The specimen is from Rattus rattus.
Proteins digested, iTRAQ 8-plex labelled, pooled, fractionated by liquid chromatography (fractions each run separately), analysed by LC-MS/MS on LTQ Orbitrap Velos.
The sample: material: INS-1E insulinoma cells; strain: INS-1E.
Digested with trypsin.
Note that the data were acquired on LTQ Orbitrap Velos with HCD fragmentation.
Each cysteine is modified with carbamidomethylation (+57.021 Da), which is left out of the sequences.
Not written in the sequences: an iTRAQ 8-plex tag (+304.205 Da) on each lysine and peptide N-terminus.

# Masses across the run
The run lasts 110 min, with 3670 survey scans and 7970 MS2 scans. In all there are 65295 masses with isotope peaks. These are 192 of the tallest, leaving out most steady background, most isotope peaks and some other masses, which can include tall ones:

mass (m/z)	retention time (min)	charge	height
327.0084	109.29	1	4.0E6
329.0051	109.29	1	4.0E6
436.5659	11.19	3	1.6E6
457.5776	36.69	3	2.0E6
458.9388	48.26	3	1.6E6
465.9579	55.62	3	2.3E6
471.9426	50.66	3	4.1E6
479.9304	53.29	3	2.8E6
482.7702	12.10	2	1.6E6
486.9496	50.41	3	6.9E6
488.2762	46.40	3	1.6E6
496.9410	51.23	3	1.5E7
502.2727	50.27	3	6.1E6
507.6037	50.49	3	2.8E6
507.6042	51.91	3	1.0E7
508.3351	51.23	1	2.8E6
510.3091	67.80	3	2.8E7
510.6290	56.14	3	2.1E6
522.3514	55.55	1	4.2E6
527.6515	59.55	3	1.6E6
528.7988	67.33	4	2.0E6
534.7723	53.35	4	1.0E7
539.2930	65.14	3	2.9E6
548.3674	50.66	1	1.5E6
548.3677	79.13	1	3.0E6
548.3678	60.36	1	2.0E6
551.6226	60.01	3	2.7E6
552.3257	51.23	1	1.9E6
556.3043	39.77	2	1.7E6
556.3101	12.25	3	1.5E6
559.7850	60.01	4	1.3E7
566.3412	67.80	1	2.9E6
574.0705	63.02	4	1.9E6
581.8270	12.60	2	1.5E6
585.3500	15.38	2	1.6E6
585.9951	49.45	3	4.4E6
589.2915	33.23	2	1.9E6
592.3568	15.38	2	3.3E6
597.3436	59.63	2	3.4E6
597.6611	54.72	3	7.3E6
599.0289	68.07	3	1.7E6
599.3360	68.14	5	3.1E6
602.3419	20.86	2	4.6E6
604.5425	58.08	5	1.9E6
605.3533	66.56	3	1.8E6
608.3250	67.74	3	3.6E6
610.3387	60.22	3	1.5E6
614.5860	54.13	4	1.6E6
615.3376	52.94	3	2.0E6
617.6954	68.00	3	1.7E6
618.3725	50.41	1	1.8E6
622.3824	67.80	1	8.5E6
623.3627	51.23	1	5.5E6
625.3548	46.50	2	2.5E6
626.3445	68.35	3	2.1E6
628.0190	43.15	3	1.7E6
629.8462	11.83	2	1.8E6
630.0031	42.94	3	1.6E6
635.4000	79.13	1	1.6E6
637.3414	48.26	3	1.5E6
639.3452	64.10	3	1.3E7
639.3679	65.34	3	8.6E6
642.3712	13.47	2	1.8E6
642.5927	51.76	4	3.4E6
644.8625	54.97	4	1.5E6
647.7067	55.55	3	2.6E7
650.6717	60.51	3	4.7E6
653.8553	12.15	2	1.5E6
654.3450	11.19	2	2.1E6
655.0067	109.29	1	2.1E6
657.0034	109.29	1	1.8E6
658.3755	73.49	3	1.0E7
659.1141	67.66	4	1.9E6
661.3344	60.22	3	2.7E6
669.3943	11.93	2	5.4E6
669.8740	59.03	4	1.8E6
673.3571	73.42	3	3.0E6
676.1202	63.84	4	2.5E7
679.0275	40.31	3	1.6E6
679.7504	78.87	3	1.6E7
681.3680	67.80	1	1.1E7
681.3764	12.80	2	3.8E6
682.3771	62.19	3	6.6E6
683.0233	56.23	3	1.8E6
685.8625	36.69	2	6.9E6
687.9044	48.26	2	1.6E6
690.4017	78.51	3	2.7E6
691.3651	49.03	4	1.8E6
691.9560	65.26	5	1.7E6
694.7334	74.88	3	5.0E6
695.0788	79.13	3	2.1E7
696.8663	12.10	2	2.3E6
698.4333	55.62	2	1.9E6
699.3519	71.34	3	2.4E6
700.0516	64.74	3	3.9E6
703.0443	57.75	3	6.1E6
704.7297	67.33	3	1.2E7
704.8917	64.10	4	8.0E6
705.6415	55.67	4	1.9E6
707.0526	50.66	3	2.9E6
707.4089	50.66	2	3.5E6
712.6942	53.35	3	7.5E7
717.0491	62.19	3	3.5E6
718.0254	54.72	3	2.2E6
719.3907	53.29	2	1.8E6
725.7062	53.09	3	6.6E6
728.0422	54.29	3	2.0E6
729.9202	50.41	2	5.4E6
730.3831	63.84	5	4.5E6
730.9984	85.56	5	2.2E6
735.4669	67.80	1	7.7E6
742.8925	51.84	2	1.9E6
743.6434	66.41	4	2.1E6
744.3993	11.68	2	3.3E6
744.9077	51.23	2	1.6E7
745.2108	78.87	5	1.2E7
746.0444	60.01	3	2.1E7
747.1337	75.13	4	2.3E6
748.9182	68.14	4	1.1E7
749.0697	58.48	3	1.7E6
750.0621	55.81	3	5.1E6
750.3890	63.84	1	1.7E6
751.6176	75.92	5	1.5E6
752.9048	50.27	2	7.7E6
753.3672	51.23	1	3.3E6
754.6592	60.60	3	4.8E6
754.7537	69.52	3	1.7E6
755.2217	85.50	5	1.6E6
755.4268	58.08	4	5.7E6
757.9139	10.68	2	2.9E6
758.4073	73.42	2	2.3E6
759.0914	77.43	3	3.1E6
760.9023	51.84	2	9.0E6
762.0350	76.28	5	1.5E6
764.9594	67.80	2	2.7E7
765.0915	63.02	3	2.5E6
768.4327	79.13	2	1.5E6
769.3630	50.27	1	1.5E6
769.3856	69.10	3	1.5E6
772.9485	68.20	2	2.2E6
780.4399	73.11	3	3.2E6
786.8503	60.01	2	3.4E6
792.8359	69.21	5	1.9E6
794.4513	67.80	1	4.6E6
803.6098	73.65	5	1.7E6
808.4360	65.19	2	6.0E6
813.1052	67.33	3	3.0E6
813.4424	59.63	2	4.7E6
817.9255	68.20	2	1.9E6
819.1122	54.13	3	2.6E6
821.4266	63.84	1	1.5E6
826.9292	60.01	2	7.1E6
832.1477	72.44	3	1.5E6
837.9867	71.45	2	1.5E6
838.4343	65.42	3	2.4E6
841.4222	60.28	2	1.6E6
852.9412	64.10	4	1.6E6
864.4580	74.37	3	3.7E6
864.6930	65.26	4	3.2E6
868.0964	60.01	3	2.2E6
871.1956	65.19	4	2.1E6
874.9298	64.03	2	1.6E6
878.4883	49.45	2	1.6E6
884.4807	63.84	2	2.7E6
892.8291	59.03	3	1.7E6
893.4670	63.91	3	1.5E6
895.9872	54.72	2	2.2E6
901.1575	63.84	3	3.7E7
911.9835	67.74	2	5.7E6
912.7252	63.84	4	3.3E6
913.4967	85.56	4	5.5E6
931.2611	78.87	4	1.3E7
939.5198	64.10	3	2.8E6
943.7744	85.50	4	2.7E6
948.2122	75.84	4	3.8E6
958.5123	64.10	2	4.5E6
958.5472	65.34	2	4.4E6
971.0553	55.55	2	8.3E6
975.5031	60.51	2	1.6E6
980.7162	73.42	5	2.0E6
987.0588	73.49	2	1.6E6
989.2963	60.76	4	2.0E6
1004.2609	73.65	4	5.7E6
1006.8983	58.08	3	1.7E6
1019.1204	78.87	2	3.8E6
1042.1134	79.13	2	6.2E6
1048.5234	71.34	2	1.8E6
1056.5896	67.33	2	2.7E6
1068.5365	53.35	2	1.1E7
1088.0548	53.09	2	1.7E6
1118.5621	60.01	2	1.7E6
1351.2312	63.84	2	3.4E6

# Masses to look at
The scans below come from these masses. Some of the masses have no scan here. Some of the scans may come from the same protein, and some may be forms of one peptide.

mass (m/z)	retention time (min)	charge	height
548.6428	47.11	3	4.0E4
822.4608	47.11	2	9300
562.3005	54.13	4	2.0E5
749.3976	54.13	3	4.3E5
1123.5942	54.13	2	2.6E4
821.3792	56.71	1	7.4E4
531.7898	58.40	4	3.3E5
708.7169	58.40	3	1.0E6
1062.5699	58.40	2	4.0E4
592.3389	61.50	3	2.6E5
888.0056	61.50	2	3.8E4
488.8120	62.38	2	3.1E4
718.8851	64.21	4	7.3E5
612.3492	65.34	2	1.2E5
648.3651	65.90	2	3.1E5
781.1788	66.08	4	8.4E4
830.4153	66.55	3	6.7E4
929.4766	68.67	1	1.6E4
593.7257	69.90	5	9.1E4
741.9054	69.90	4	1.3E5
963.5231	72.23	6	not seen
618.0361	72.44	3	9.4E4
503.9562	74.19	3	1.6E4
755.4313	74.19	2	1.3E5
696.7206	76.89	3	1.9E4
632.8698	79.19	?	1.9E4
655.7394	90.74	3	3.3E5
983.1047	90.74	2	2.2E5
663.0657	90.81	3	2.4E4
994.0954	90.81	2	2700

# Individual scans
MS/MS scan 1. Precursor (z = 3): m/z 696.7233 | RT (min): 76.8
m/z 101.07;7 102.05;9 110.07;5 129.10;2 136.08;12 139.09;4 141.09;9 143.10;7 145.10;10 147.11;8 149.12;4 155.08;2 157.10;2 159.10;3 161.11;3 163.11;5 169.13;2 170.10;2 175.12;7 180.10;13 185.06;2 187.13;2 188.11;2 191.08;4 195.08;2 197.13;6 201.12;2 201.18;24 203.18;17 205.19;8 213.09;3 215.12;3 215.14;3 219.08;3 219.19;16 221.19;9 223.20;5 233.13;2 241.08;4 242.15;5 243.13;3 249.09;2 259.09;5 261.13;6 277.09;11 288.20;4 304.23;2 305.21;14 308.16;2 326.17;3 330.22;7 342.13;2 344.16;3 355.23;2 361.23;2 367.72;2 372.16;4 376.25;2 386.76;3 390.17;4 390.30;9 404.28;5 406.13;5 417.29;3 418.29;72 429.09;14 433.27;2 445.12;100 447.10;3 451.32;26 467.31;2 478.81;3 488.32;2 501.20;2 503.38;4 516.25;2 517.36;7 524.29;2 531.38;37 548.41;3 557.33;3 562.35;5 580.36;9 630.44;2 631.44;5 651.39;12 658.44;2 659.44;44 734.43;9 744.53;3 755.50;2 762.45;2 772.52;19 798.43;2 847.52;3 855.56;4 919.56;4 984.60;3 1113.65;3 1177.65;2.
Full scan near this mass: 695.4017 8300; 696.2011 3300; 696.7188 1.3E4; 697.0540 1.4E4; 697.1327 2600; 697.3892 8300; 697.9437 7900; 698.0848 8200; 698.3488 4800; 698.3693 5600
Rank 1: LIQLM[Oxidation]EEIM[Oxidation]AEK
P(correct): 99%
Protein: RNA helicase (Ddx17, A6HSS3, Rattus norvegicus)
Assignments:
- imm(Q), 101.07
- imm(E), 102.05
- intact tag, 305.21
- int IQL, 355.23
- int LM[Oxidation]E-H2O, 372.16
- int LM[Oxidation]E, 390.17
- a1, 390.30
- int M[Oxidation]EE, 406.13
- b1, 418.29
- y1, 451.32
- a2, 503.38
- b2, 531.38
- y2-H2O, 562.35
- y2, 580.36
- a3, 631.44
- y3, 651.39
- b3, 659.44
- y4-CH4SO, 734.43
- a4, 744.53
- b4, 772.52
- y4, 798.43
- y5-CH4SO, 847.52
- b5-CH4SO, 855.56
- b6-CH4SO, 984.60
- b7-CH4SO, 1113.65

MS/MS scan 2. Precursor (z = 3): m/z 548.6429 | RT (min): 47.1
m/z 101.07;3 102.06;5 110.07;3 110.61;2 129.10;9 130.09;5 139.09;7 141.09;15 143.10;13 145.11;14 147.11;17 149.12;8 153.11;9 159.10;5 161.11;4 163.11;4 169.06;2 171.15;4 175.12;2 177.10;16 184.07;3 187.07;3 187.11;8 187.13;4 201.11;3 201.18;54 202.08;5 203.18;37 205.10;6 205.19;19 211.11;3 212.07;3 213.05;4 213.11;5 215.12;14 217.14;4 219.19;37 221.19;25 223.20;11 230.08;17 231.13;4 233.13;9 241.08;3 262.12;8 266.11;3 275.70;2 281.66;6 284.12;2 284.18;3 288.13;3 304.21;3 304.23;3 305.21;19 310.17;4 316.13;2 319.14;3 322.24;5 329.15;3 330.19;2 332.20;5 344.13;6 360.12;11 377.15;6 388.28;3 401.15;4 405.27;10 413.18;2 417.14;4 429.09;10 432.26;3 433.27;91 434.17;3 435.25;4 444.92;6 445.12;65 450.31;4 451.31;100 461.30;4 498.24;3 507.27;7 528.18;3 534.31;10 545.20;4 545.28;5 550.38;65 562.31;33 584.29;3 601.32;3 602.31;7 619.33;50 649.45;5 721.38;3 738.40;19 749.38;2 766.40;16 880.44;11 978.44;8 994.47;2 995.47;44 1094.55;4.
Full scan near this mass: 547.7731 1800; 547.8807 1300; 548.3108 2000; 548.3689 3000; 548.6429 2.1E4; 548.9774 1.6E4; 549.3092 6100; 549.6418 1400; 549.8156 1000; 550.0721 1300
Rank 1: QEGFNDVVK
P(correct): 99%
Protein: Glutamyl-tRNA(Gln) amidotransferase subunit A, mitochondrial (Qrsl1, Q5FWT5, Rattus norvegicus)
Assignments:
- imm(Q), 101.07
- imm(E), 102.06
- int EG-H2O, 169.06
- int GF-CO, 177.10
- int EG, 187.07
- int ND-CO, 202.08
- int GF, 205.10
- int ND, 230.08
- int FN, 262.12
- y2(2+), 275.70
- intact tag, 305.21
- int GFN, 319.14
- int NDV, 329.15
- int FND, 377.15
- a1, 405.27
- b1, 433.27
- int GFND, 434.17
- y1, 451.31
- a2, 534.31
- b2-NH3, 545.28
- y2, 550.38
- b2, 562.31
- b3-H2O, 601.32
- b3-NH3, 602.31
- b3, 619.33
- y3, 649.45
- a4, 738.40
- b4, 766.40
- b5, 880.44
- b6-NH3, 978.44
- b6, 995.47
- b7, 1094.55

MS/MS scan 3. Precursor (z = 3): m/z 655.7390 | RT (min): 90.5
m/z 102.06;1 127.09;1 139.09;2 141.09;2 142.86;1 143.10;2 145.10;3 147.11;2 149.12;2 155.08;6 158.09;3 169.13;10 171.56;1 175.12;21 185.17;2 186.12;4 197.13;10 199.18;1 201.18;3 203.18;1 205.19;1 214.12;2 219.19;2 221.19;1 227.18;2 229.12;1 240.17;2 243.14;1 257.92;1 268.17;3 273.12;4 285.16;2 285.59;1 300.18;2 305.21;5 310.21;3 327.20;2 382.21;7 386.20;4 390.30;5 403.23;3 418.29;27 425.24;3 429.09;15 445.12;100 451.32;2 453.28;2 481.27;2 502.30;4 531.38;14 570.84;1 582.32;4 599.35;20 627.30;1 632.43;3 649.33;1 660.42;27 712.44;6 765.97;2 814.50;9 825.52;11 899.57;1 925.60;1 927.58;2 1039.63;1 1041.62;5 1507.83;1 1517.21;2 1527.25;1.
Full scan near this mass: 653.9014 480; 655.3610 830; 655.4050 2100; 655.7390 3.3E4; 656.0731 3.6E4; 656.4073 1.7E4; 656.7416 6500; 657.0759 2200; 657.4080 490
Rank 1: ILEPGLNVLIPVLDR
P(correct): 99%
Protein: Stomatin-like protein 2, mitochondrial (Stoml2, Q4FZT0, Rattus norvegicus)
Assignments:
- imm(E), 102.06
- int PG-CO, 127.09
- int PG, 155.08
- y1-NH3, 158.09
- int PV-CO, 169.13
- y1, 175.12
- int NV-CO, 186.12
- int PV, 197.13
- int LI-CO, 199.18
- int NV, 214.12
- int LI, 227.18
- int LD, 229.12
- y4-NH3(2+), 243.14
- int PGL, 268.17
- y2-NH3, 273.12
- int GLN, 285.16
- y5(2+), 300.18
- intact tag, 305.21
- int IPV, 310.21
- int LNV, 327.20
- int PGLN, 382.21
- y3-NH3, 386.20
- a1, 390.30
- y3, 403.23
- b1, 418.29
- int PVLD, 425.24
- int PGLNV, 481.27
- y4, 502.30
- b2, 531.38
- y5-NH3, 582.32
- y5, 599.35
- a3, 632.43
- b3, 660.42
- y6, 712.44
- b5, 814.50
- y7, 825.52
- b6, 927.58
- b7, 1041.62

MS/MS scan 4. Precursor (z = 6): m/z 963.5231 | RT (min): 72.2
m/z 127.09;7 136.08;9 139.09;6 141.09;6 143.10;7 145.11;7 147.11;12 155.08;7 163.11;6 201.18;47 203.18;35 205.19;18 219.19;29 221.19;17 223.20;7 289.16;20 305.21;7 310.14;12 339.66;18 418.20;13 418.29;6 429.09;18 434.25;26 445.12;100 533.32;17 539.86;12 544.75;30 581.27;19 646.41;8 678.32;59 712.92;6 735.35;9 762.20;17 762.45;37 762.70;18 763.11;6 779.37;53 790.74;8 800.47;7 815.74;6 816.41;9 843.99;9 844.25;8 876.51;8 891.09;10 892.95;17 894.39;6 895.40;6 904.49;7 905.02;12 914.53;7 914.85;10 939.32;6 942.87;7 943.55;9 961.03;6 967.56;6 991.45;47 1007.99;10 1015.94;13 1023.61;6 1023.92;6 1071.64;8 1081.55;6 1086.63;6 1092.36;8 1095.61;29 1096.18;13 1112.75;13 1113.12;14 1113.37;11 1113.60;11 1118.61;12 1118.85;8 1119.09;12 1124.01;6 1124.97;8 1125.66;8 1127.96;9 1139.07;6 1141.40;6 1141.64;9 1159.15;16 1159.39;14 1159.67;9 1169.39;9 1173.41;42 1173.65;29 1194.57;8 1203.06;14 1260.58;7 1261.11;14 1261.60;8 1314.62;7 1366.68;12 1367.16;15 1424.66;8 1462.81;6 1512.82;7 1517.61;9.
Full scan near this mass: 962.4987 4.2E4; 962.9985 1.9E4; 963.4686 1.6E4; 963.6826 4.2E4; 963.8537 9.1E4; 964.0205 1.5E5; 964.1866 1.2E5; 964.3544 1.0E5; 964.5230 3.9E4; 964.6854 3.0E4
Rank 1: unknown

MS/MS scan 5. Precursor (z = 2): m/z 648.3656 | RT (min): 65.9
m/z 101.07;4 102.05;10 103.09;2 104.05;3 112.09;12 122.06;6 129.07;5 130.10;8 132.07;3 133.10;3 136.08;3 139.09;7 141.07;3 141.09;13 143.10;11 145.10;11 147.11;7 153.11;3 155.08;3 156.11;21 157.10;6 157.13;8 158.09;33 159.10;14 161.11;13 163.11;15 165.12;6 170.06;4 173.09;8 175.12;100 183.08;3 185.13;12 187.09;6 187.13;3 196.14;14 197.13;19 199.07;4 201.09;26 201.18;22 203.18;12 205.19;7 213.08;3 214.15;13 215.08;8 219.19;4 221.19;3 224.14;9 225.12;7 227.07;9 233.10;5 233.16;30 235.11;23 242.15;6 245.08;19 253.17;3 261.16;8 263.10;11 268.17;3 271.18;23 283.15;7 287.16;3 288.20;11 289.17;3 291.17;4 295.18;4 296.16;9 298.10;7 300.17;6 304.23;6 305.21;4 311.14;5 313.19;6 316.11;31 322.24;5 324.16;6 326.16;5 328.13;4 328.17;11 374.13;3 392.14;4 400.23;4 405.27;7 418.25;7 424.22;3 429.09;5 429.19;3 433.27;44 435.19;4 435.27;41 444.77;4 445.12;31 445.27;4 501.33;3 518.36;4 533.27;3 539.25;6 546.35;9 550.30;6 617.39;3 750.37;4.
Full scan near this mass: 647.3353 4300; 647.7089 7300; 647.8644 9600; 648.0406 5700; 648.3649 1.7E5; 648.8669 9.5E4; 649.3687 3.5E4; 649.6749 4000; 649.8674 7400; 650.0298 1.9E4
Rank 1: QLAEDFLR
P(correct): 99%
Protein: RNA helicase (Ddx17, A6HSS3, Rattus norvegicus)
Assignments:
- imm(Q), 101.07
- imm(E), 102.05
- imm(R-NH3), 112.09
- y1-NH3, 158.09
- y1, 175.12
- y2-NH3, 271.18
- y2, 288.20
- int AED-H2O, 298.10
- intact tag, 305.21
- int AED, 316.11
- int EDF-H2O, 374.13
- int EDF, 392.14
- a1, 405.27
- y3-NH3, 418.25
- int LAED, 429.19
- b1, 433.27
- y3, 435.27
- a2, 518.36
- y4-NH3, 533.27
- b2, 546.35
- y4, 550.30
- b3, 617.39
- y6, 750.37

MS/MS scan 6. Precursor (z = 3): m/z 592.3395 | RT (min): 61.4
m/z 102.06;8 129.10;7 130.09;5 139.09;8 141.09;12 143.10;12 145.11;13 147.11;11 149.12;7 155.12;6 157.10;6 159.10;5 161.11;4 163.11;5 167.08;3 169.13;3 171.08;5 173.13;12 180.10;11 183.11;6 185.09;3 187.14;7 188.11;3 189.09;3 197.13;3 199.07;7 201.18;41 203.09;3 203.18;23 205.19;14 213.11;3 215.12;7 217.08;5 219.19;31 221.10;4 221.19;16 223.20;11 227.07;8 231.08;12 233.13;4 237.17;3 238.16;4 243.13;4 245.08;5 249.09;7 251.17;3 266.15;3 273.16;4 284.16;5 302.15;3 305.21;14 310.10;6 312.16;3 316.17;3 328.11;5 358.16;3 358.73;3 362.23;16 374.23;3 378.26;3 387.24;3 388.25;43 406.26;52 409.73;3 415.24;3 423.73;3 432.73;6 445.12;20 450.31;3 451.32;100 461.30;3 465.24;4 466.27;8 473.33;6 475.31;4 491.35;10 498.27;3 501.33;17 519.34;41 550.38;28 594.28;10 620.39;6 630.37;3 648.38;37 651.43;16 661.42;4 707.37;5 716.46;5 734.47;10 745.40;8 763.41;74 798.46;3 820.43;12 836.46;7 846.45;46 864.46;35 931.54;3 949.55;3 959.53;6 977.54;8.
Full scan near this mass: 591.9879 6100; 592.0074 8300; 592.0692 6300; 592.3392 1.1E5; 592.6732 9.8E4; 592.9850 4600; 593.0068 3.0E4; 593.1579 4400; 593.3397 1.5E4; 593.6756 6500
Rank 1: TIEDTLM[Oxidation]TVK
P(correct): 99%
Protein: Arfaptin-1 (Arfip1, Q9JHU5, Rattus norvegicus)
Assignments:
- imm(E), 102.06
- int DT-CO, 189.09
- int DT-H2O, 199.07
- int DT, 217.08
- int M[Oxidation]T-CO, 221.10
- int ED-H2O, 227.07
- int M[Oxidation]T-H2O, 231.08
- int IE, 243.13
- int ED, 245.08
- int M[Oxidation]T, 249.09
- intact tag, 305.21
- int IED, 358.16
- a1, 378.26
- b1, 406.26
- y1, 451.32
- a2, 491.35
- b2-H2O, 501.33
- b2, 519.34
- y2, 550.38
- a3, 620.39
- b3-H2O, 630.37
- b3, 648.38
- y3, 651.43
- y4-CH4SO, 734.47
- b4-H2O, 745.40
- b4, 763.41
- y4, 798.46
- a5, 836.46
- b5-H2O, 846.45
- b5, 864.46
- a6, 949.55
- b6-H2O, 959.53
- b6, 977.54

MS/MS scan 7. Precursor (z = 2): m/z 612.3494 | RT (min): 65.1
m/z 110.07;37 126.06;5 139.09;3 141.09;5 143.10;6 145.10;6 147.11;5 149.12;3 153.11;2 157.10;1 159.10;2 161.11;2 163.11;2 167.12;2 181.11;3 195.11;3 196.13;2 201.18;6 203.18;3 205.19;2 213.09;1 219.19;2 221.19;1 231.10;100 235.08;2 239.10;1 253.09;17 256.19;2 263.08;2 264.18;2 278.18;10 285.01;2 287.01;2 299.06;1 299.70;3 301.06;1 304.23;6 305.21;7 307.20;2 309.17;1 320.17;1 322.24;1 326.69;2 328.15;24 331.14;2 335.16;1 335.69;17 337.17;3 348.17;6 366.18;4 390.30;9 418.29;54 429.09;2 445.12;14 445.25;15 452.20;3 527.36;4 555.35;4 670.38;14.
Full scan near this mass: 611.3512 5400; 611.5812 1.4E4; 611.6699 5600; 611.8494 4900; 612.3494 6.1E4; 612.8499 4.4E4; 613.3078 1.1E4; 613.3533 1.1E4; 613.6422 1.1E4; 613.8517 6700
Rank 1: LHDLLPPD
P(correct): 99%
Protein: CTD small phosphatase-like protein 2 (Ctdspl2, Q5XIK8, Rattus norvegicus)
Assignments:
- imm(H), 110.07
- int PP-CO, 167.12
- int PP, 195.11
- y2-H2O, 213.09
- y2, 231.10
- int HD, 253.09
- intact tag, 305.21
- y3, 328.15
- int HDL, 366.18
- a1, 390.30
- b1, 418.29
- a2, 527.36
- b2, 555.35
- b3, 670.38

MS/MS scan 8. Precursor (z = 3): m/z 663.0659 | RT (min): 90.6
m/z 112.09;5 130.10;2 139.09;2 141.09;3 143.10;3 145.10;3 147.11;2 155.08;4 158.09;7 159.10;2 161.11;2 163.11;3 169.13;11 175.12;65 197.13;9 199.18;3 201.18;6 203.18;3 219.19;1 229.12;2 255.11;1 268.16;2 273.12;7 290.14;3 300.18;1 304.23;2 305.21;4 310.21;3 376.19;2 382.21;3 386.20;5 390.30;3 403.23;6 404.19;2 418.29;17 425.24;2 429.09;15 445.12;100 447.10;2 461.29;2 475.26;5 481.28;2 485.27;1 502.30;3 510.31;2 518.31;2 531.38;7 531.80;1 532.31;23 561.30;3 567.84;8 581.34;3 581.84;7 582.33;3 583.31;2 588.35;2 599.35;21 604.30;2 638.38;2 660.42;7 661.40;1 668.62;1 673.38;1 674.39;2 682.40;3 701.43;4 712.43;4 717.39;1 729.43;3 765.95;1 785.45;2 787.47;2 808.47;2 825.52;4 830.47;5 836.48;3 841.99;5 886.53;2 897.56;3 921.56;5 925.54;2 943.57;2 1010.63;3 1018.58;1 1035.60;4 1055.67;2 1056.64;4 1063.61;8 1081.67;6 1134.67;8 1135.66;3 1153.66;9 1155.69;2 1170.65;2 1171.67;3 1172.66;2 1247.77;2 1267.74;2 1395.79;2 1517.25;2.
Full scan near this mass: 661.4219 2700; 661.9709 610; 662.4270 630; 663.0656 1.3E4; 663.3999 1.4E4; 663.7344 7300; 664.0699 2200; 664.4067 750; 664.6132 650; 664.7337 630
Compared with scan 3, the neutral mass is about 21.98 Da heavier. Recurring here: scan 3's b2, y1, y3, y4, y5, y5(2+), y6 and y7. Moved by the same mass: that scan's b3 to 682.40, b5 to 836.48, b7 to 1063.61.
Rank 1: ILEPGLNVLIPVLDR with a sodium ion in place of a proton (+21.982 Da) (unlocalised)
P(correct): 90%
Protein: Stomatin-like protein 2, mitochondrial (Stoml2, Q4FZT0, Rattus norvegicus)
Assignments:
- imm(R-NH3), 112.09
- y1-NH3, 158.09
- y1, 175.12
- int PGL, 268.16
- y2-NH3, 273.12
- y2, 290.14
- y5(2+), 300.18
- intact tag, 305.21
- int IPV, 310.21
- int PGLN, 382.21
- y3-NH3, 386.20
- a1, 390.30
- y3, 403.23
- b1, 418.29
- int PVLD, 425.24
- int PGLNV, 481.28
- y4-NH3, 485.27
- y4, 502.30
- b2, 531.38
- y10-NH3(2+), 567.84
- y5-H2O, 581.34
- y5-NH3, 582.33
- y5, 599.35
- b3, 682.40
- y6, 712.43
- y14(2+), 785.45
- y7, 825.52
- b5, 836.48
- a7, 1035.60
- b7, 1063.61
- y10-NH3, 1134.67
- y10-NH3 isotope, 1135.66

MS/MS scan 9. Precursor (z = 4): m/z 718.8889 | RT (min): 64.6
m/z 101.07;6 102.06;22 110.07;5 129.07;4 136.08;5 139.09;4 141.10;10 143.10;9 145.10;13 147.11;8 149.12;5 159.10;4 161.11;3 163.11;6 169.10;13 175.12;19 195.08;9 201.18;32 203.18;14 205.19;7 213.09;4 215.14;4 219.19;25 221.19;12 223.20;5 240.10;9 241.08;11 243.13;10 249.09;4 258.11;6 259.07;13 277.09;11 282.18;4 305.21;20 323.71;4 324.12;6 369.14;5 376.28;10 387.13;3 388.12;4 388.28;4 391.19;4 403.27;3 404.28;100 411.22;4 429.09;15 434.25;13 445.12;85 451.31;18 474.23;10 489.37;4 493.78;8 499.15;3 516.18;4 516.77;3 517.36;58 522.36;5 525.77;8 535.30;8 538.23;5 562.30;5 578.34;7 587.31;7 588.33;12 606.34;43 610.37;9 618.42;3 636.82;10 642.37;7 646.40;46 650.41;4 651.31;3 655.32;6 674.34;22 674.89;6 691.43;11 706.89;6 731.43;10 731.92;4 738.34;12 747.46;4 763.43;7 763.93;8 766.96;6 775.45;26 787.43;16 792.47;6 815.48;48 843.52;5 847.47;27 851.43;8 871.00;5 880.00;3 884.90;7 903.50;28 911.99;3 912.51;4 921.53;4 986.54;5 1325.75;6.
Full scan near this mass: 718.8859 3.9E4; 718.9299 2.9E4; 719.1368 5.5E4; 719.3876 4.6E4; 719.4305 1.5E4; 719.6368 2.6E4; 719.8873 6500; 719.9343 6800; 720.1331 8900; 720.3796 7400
Rank 1: VIEEQM[Oxidation]EPALEKLSIM[Oxidation]SER
P(correct): 99%
Protein: Leucine-rich PPR motif-containing protein, mitochondrial (Lrpprc, Q5SGE0, Rattus norvegicus)
Assignments:
- imm(Q), 101.07
- imm(E), 102.06
- y1, 175.12
- int PAL, 282.18
- intact tag, 305.21
- a1, 376.28
- y3, 391.19
- b1, 404.28
- int EPAL, 411.22
- y4-CH4SO, 474.23
- a2, 489.37
- b2, 517.36
- y4, 538.23
- y5-CH4SO, 587.31
- y8-CH4SO(2+), 610.37
- y8(2+), 642.37
- b3, 646.40
- y5, 651.31
- y6-CH4SO, 674.34
- y9-CH4SO(2+), 674.89
- y9(2+), 706.89
- y10-CH4SO(2+), 731.43
- y10-CH4SO(2+) isotope, 731.92
- y6, 738.34
- a4, 747.46
- y10(2+), 763.43
- y10(2+) isotope, 763.93
- b4, 775.45
- y7-CH4SO, 787.43
- y12-CH4SO(2+), 815.48
- int PALEK, 843.52
- y12(2+), 847.47
- y7, 851.43
- y13-CH4SO(2+), 880.00
- b5, 903.50
- y13(2+), 911.99
- b6-CH4SO, 986.54

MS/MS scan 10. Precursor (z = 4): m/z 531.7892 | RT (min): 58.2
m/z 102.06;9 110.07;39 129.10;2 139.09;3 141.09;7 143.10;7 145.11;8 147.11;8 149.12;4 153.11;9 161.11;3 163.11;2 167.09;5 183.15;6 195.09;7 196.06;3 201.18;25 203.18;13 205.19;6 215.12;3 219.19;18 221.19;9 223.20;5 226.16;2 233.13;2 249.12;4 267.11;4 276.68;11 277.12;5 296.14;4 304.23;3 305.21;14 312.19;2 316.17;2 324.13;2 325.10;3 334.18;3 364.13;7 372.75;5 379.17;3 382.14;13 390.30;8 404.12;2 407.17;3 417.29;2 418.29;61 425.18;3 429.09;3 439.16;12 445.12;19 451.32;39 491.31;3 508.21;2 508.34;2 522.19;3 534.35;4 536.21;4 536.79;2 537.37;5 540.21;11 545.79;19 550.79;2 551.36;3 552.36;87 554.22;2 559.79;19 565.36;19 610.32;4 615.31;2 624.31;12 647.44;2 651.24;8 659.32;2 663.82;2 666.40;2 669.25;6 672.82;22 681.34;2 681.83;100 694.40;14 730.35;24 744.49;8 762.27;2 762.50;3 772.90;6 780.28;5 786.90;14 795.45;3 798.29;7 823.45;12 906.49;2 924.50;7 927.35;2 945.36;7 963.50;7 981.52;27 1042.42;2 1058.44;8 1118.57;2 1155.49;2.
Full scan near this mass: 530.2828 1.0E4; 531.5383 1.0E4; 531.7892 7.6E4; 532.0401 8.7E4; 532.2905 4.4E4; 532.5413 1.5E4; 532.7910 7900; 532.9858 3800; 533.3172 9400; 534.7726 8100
Rank 1: LFEETGHEDPITK
P(correct): 99%
Protein: Prolyl endopeptidase-like (Prepl, Q5HZA6, Rattus norvegicus)
Assignments:
- imm(E), 102.06
- imm(H), 110.07
- int GH-CO, 167.09
- int GH, 195.09
- y1(2+), 226.16
- int FE-CO, 249.12
- int HE, 267.11
- y2(2+), 276.68
- int FE, 277.12
- int TGH, 296.14
- intact tag, 305.21
- int PIT, 312.19
- int GHE, 324.13
- int HED-H2O, 364.13
- y4-H2O(2+), 372.75
- int HED, 382.14
- a1, 390.30
- b1, 418.29
- int ETGH, 425.18
- int GHED, 439.16
- y1, 451.32
- y2-H2O, 534.35
- a2, 537.37
- b7-H2O(2+), 550.79
- y2, 552.36
- b7(2+), 559.79
- b2, 565.36
- b8-H2O(2+), 615.31
- b8(2+), 624.31
- y3-H2O, 647.44
- a3, 666.40
- b9-H2O(2+), 672.82
- b9(2+), 681.83
- b3, 694.40
- b10(2+), 730.35
- y4-H2O, 744.49
- y4, 762.50
- b11(2+), 786.90
- a4, 795.45
- b4, 823.45
- b5-H2O, 906.49
- b5, 924.50
- b6-H2O, 963.50
- b6, 981.52
- b7, 1118.57

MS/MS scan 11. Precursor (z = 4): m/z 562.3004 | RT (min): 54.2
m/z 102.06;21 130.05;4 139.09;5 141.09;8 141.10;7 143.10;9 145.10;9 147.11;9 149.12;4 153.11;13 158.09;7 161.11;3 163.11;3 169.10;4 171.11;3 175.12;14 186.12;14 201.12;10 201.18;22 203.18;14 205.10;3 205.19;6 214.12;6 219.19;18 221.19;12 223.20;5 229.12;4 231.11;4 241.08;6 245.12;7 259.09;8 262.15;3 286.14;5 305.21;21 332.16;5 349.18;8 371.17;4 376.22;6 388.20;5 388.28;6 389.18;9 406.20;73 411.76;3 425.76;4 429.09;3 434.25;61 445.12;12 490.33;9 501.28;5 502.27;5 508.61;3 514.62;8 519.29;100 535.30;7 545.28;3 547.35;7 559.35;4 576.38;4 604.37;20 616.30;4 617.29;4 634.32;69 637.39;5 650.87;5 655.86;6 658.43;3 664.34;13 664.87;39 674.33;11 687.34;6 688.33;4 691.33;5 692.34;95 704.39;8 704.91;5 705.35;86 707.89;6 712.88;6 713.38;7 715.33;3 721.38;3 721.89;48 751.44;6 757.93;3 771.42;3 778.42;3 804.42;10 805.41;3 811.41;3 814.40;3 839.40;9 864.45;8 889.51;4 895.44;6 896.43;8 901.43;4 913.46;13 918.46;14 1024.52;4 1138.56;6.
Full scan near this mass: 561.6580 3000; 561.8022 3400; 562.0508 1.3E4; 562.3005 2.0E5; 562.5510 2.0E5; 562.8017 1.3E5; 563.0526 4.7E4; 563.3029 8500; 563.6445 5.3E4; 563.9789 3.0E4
Rank 1: EEEFGKNVADLGSSR
P(correct): 99%
Protein: Protein transport protein sec16 (Sec16a, A0A8I5ZTA3, Rattus norvegicus)
Assignments:
- imm(E), 102.06
- y1-NH3, 158.09
- int VA, 171.11
- y1, 175.12
- int NV-CO, 186.12
- int DL-CO, 201.12
- int FG, 205.10
- int NV, 214.12
- int DL, 229.12
- int EE-H2O, 241.08
- y2-NH3, 245.12
- int EE, 259.09
- y2, 262.15
- int VAD, 286.14
- intact tag, 305.21
- y3-NH3, 332.16
- y3, 349.18
- y4-H2O, 388.20
- y4-NH3, 389.18
- y4, 406.20
- b1, 434.25
- int GK, 490.33
- y5-H2O, 501.28
- y5-NH3, 502.27
- y5, 519.29
- a2, 535.30
- b2-H2O, 545.28
- int KN, 547.35
- int GKN, 604.37
- y6-H2O, 616.30
- y6-NH3, 617.29
- y6, 634.32
- int FGK, 637.39
- b6-H2O(2+), 655.86
- a3, 664.34
- b6(2+), 664.87
- b3-H2O, 674.33
- y7-H2O, 687.34
- y7-NH3, 688.33
- b3, 692.34
- y11(2+), 704.39
- y7, 705.35
- b7-H2O(2+), 712.88
- b7-NH3(2+), 713.38
- b7(2+), 721.89
- int FGKN, 751.44
- b8(2+), 771.42
- y8, 804.42
- y8 isotope, 805.41
- a4, 811.41
- b4, 839.40
- b10(2+), 864.45
- b5, 896.43
- y9-NH3, 901.43
- y9, 918.46

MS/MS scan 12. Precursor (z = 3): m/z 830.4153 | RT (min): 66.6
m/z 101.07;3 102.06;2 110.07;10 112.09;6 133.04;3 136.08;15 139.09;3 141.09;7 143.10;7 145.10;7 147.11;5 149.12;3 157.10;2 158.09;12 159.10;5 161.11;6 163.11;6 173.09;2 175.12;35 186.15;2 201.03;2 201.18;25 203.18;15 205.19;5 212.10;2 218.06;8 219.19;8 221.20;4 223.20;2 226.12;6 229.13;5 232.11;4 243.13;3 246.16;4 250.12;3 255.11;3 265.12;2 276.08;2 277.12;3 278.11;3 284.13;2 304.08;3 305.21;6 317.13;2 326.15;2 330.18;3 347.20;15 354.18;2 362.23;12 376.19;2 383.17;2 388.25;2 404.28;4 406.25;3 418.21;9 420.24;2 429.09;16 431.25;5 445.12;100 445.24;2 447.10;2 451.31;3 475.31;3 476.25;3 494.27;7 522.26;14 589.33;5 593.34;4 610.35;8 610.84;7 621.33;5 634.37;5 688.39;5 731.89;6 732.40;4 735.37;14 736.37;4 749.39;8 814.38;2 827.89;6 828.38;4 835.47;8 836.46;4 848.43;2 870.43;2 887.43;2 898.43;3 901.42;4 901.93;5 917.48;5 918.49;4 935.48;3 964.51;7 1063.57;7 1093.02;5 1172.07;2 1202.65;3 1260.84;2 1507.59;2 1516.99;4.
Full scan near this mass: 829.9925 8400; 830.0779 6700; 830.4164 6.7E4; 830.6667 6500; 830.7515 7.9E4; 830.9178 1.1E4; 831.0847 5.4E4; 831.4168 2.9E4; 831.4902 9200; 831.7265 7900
Rank 1: GCVNYEGADRVEFVIETAR
P(correct): 99%
Protein: Interferon regulatory factor 2 binding protein 2 (Irf2bp2, A0A8I5ZR43, Rattus norvegicus)
Assignments:
- imm(E), 102.06
- imm(R-NH3), 112.09
- imm(C(cam)), 133.04
- imm(Y), 136.08
- y1-NH3, 158.09
- y1, 175.12
- y2-NH3, 229.13
- y2, 246.16
- intact tag, 305.21
- y3-NH3, 330.18
- y3, 347.20
- b1, 362.23
- int VEF, 376.19
- y4, 476.25
- a2, 494.27
- b2, 522.26
- y5, 589.33
- a3, 593.34
- y10(2+), 610.35
- y10(2+) isotope, 610.84
- b3, 621.33
- y6, 688.39
- y13(2+), 731.89
- y13(2+) isotope, 732.40
- b4, 735.37
- b4 isotope, 736.37
- b12(2+), 827.89
- b12(2+) isotope, 828.38
- y7, 835.47
- y7 isotope, 836.46
- b5, 898.43
- b13(2+), 901.42
- b13(2+) isotope, 901.93
- y8, 964.51
- y9, 1063.57
- y10-NH3, 1202.65

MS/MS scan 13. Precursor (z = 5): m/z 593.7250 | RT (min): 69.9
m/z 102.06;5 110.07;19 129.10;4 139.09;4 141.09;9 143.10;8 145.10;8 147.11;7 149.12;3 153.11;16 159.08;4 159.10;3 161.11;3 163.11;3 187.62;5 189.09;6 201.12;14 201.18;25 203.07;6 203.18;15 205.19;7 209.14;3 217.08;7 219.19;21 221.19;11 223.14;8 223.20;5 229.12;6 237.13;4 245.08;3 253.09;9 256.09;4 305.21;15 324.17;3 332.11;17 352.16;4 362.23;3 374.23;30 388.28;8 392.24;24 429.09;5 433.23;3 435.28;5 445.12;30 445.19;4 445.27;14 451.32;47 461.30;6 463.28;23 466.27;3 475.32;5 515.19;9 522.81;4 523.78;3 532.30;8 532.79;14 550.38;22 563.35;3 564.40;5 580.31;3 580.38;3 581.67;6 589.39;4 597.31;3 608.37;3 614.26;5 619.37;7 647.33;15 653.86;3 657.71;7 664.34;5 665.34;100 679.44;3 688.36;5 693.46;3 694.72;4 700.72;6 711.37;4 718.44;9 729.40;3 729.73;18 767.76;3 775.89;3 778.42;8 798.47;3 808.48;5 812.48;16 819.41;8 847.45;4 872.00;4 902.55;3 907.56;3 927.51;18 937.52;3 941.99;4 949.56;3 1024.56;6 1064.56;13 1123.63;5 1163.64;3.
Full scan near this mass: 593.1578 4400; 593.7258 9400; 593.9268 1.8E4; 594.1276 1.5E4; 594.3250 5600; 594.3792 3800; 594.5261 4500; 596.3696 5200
Rank 1: SASDLSEDLFKVHDFDVK
P(correct): 99%
Protein: RNA polymerase-associated protein RTF1 homolog (Rtf1, A0A8I6AGX2, Rattus norvegicus)
Assignments:
- imm(E), 102.06
- imm(H), 110.07
- int AS, 159.08
- int SE-CO, 189.09
- int LS, 201.12
- int SD, 203.07
- int VH-CO, 209.14
- int SE, 217.08
- int DL, 229.12
- int VH, 237.13
- int ED, 245.08
- int HD, 253.09
- intact tag, 305.21
- int SED, 332.11
- int VHD, 352.16
- b1, 392.24
- a2, 435.28
- int DLSE, 445.19
- b2-H2O, 445.27
- y1, 451.32
- b2, 463.28
- int HDFD, 515.19
- y6-H2O(2+), 523.78
- b3-H2O, 532.30
- y6(2+), 532.79
- y2, 550.38
- y9(3+), 581.67
- y10(3+), 619.37
- b4-H2O, 647.33
- y11(3+), 657.71
- b4, 665.34
- int FKV, 679.44
- int LFK, 693.46
- y12(3+), 700.72
- y13(3+), 729.73
- b5, 778.42
- y8(2+), 798.47
- int DLFK, 808.48
- y4, 812.48
- b6-H2O, 847.45
- y9(2+), 872.00
- y5, 927.51
- y6, 1064.56
- y7, 1163.64

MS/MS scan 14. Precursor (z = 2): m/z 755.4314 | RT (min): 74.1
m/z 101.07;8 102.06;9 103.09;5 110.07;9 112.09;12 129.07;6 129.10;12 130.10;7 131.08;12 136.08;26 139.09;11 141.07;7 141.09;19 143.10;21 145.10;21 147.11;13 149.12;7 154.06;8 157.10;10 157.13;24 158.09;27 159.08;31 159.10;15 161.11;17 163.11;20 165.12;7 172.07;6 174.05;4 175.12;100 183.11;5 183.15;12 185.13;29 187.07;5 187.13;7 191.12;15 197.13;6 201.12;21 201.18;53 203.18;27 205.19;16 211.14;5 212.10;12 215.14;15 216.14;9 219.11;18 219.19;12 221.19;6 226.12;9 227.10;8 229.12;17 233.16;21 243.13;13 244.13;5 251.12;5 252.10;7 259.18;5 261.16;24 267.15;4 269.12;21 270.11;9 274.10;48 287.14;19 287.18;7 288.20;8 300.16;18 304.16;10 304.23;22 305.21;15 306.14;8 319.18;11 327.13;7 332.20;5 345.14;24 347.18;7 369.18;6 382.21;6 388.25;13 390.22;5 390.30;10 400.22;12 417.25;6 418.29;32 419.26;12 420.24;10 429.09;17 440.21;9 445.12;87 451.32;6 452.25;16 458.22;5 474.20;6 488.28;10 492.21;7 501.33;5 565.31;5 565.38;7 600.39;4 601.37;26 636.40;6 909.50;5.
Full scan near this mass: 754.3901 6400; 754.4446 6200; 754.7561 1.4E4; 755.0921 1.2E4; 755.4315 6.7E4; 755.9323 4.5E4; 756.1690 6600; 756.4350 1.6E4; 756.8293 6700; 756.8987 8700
Rank 1: LFASADIALER
P(correct): 99%
Protein: Gasdermin E (Gsdme, F1MAG0, Rattus norvegicus)
Assignments:
- imm(E), 102.06
- imm(R-NH3), 112.09
- y1-NH3, 158.09
- y1, 175.12
- y2-NH3, 287.14
- y2, 304.16
- intact tag, 305.21
- a1, 390.30
- y3-NH3, 400.22
- y3, 417.25
- b1, 418.29
- y4, 488.28
- y5, 601.37
- b3, 636.40
- b6, 909.50

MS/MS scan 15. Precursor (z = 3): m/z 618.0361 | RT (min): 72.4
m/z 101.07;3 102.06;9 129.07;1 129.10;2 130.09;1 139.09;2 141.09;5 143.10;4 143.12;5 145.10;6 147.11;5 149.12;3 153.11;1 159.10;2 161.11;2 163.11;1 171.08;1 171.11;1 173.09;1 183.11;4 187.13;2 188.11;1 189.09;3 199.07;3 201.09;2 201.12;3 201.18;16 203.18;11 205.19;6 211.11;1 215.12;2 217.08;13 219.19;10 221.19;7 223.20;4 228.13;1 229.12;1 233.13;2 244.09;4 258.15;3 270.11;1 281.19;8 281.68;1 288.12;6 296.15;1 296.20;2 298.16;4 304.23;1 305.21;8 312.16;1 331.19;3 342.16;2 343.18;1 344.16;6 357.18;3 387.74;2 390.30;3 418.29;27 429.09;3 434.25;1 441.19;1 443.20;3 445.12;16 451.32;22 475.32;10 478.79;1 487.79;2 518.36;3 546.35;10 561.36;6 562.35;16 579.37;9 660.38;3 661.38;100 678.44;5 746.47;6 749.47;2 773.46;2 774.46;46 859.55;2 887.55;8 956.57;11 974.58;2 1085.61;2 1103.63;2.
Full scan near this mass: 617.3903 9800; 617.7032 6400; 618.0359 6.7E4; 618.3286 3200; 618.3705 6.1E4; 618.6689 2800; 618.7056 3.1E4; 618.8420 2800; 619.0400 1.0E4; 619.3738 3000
Rank 1: LGADLLSEAVQK
P(correct): 99%
Protein: Probable ATP-dependent RNA helicase DDX59 (Ddx59, Q66HG7, Rattus norvegicus)
Assignments:
- imm(Q), 101.07
- imm(E), 102.06
- int GA, 129.07
- int AV-CO, 143.12
- int AV, 171.11
- int EA-CO, 173.09
- int LS-H2O, 183.11
- int SE-CO, 189.09
- int SE-H2O, 199.07
- int EA, 201.09
- int LS, 201.12
- int SE, 217.08
- int VQ, 228.13
- int DL, 229.12
- int GAD, 244.09
- int SEA-H2O, 270.11
- y2-NH3(2+), 281.68
- int SEA, 288.12
- intact tag, 305.21
- int GADL, 357.18
- a1, 390.30
- b1, 418.29
- y1, 451.32
- b2, 475.32
- a3, 518.36
- b3, 546.35
- y2-H2O, 561.36
- y2-NH3, 562.35
- y2, 579.37
- b4, 661.38
- y3, 678.44
- a5, 746.47
- y4, 749.47
- b5, 774.46
- a6, 859.55
- b6, 887.55
- b7-H2O, 956.57
- b7, 974.58
- b8-H2O, 1085.61
- b8, 1103.63

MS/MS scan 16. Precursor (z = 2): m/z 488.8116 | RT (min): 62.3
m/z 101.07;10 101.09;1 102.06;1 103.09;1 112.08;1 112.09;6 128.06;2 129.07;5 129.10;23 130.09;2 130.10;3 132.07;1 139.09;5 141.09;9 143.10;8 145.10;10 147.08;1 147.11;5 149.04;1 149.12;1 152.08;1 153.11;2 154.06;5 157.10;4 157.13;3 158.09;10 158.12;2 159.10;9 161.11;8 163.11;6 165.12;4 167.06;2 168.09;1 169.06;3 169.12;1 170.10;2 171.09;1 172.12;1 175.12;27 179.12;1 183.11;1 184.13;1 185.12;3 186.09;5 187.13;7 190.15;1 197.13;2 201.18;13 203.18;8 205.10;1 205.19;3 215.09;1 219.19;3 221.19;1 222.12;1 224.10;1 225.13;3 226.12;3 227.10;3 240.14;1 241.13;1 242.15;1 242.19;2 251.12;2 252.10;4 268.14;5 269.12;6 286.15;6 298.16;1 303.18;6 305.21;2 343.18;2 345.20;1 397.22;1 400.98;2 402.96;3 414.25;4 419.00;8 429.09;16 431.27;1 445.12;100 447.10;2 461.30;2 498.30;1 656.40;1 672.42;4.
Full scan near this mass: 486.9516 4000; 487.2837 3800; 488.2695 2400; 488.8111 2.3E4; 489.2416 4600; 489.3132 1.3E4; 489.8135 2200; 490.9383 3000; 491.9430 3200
Rank 1: unassigned

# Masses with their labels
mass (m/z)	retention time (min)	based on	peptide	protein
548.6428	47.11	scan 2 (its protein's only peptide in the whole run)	QEGFNDVVK	Qrsl1 (rests on one peptide)
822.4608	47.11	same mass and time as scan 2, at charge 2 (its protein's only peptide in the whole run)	QEGFNDVVK	Qrsl1 (rests on one peptide)
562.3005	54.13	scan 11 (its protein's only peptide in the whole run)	EEEFGKNVADLGSSR	Sec16a (rests on one peptide)
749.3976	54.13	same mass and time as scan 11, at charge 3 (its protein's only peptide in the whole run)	EEEFGKNVADLGSSR	Sec16a (rests on one peptide)
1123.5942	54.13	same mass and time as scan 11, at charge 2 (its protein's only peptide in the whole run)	EEEFGKNVADLGSSR	Sec16a (rests on one peptide)
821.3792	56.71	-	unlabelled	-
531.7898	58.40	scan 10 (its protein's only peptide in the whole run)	LFEETGHEDPITK	Prepl (rests on one peptide)
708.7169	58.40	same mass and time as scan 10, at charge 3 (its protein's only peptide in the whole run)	LFEETGHEDPITK	Prepl (rests on one peptide)
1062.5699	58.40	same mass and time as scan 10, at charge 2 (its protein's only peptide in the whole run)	LFEETGHEDPITK	Prepl (rests on one peptide)
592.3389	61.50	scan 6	TIEDTLM[Oxidation]TVK	Arfip1
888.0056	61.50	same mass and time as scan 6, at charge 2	TIEDTLM[Oxidation]TVK	Arfip1
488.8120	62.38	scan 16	unlabelled	-
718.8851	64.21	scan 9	VIEEQM[Oxidation]EPALEKLSIM[Oxidation]SER	Lrpprc
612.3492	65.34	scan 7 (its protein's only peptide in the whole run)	LHDLLPPD	Ctdspl2 (rests on one peptide)
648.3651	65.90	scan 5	QLAEDFLR	Ddx17
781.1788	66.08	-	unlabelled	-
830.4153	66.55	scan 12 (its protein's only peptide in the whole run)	GCVNYEGADRVEFVIETAR	Irf2bp2 (rests on one peptide)
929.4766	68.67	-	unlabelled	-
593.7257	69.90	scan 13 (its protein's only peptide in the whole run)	SASDLSEDLFKVHDFDVK	Rtf1 (rests on one peptide)
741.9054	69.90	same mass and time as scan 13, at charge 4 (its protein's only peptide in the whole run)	SASDLSEDLFKVHDFDVK	Rtf1 (rests on one peptide)
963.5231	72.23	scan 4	unlabelled	-
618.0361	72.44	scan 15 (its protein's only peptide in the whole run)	LGADLLSEAVQK	Ddx59 (rests on one peptide)
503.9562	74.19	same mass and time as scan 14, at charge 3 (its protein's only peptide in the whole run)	LFASADIALER	Gsdme (rests on one peptide)
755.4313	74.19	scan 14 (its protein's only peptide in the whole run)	LFASADIALER	Gsdme (rests on one peptide)
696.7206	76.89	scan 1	LIQLM[Oxidation]EEIM[Oxidation]AEK	Ddx17
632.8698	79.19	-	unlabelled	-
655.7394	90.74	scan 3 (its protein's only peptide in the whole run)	ILEPGLNVLIPVLDR	Stoml2 (rests on one peptide)
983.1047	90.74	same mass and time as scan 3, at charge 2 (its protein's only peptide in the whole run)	ILEPGLNVLIPVLDR	Stoml2 (rests on one peptide)
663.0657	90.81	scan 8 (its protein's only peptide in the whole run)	ILEPGLNVLIPVLDR and a sodium ion in place of a proton (+21.982 Da), position not fixed by the fragments	Stoml2 (rests on one peptide)
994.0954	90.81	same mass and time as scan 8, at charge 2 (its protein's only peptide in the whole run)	ILEPGLNVLIPVLDR and a sodium ion in place of a proton (+21.982 Da), position not fixed by the fragments	Stoml2 (rests on one peptide)

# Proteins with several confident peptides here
- Scans 1 and 5: 2 peptides of RNA helicase (Ddx17, A6HSS3, Rattus norvegicus). These scans cover residues 286-293 and 327-338 of its 652 residues.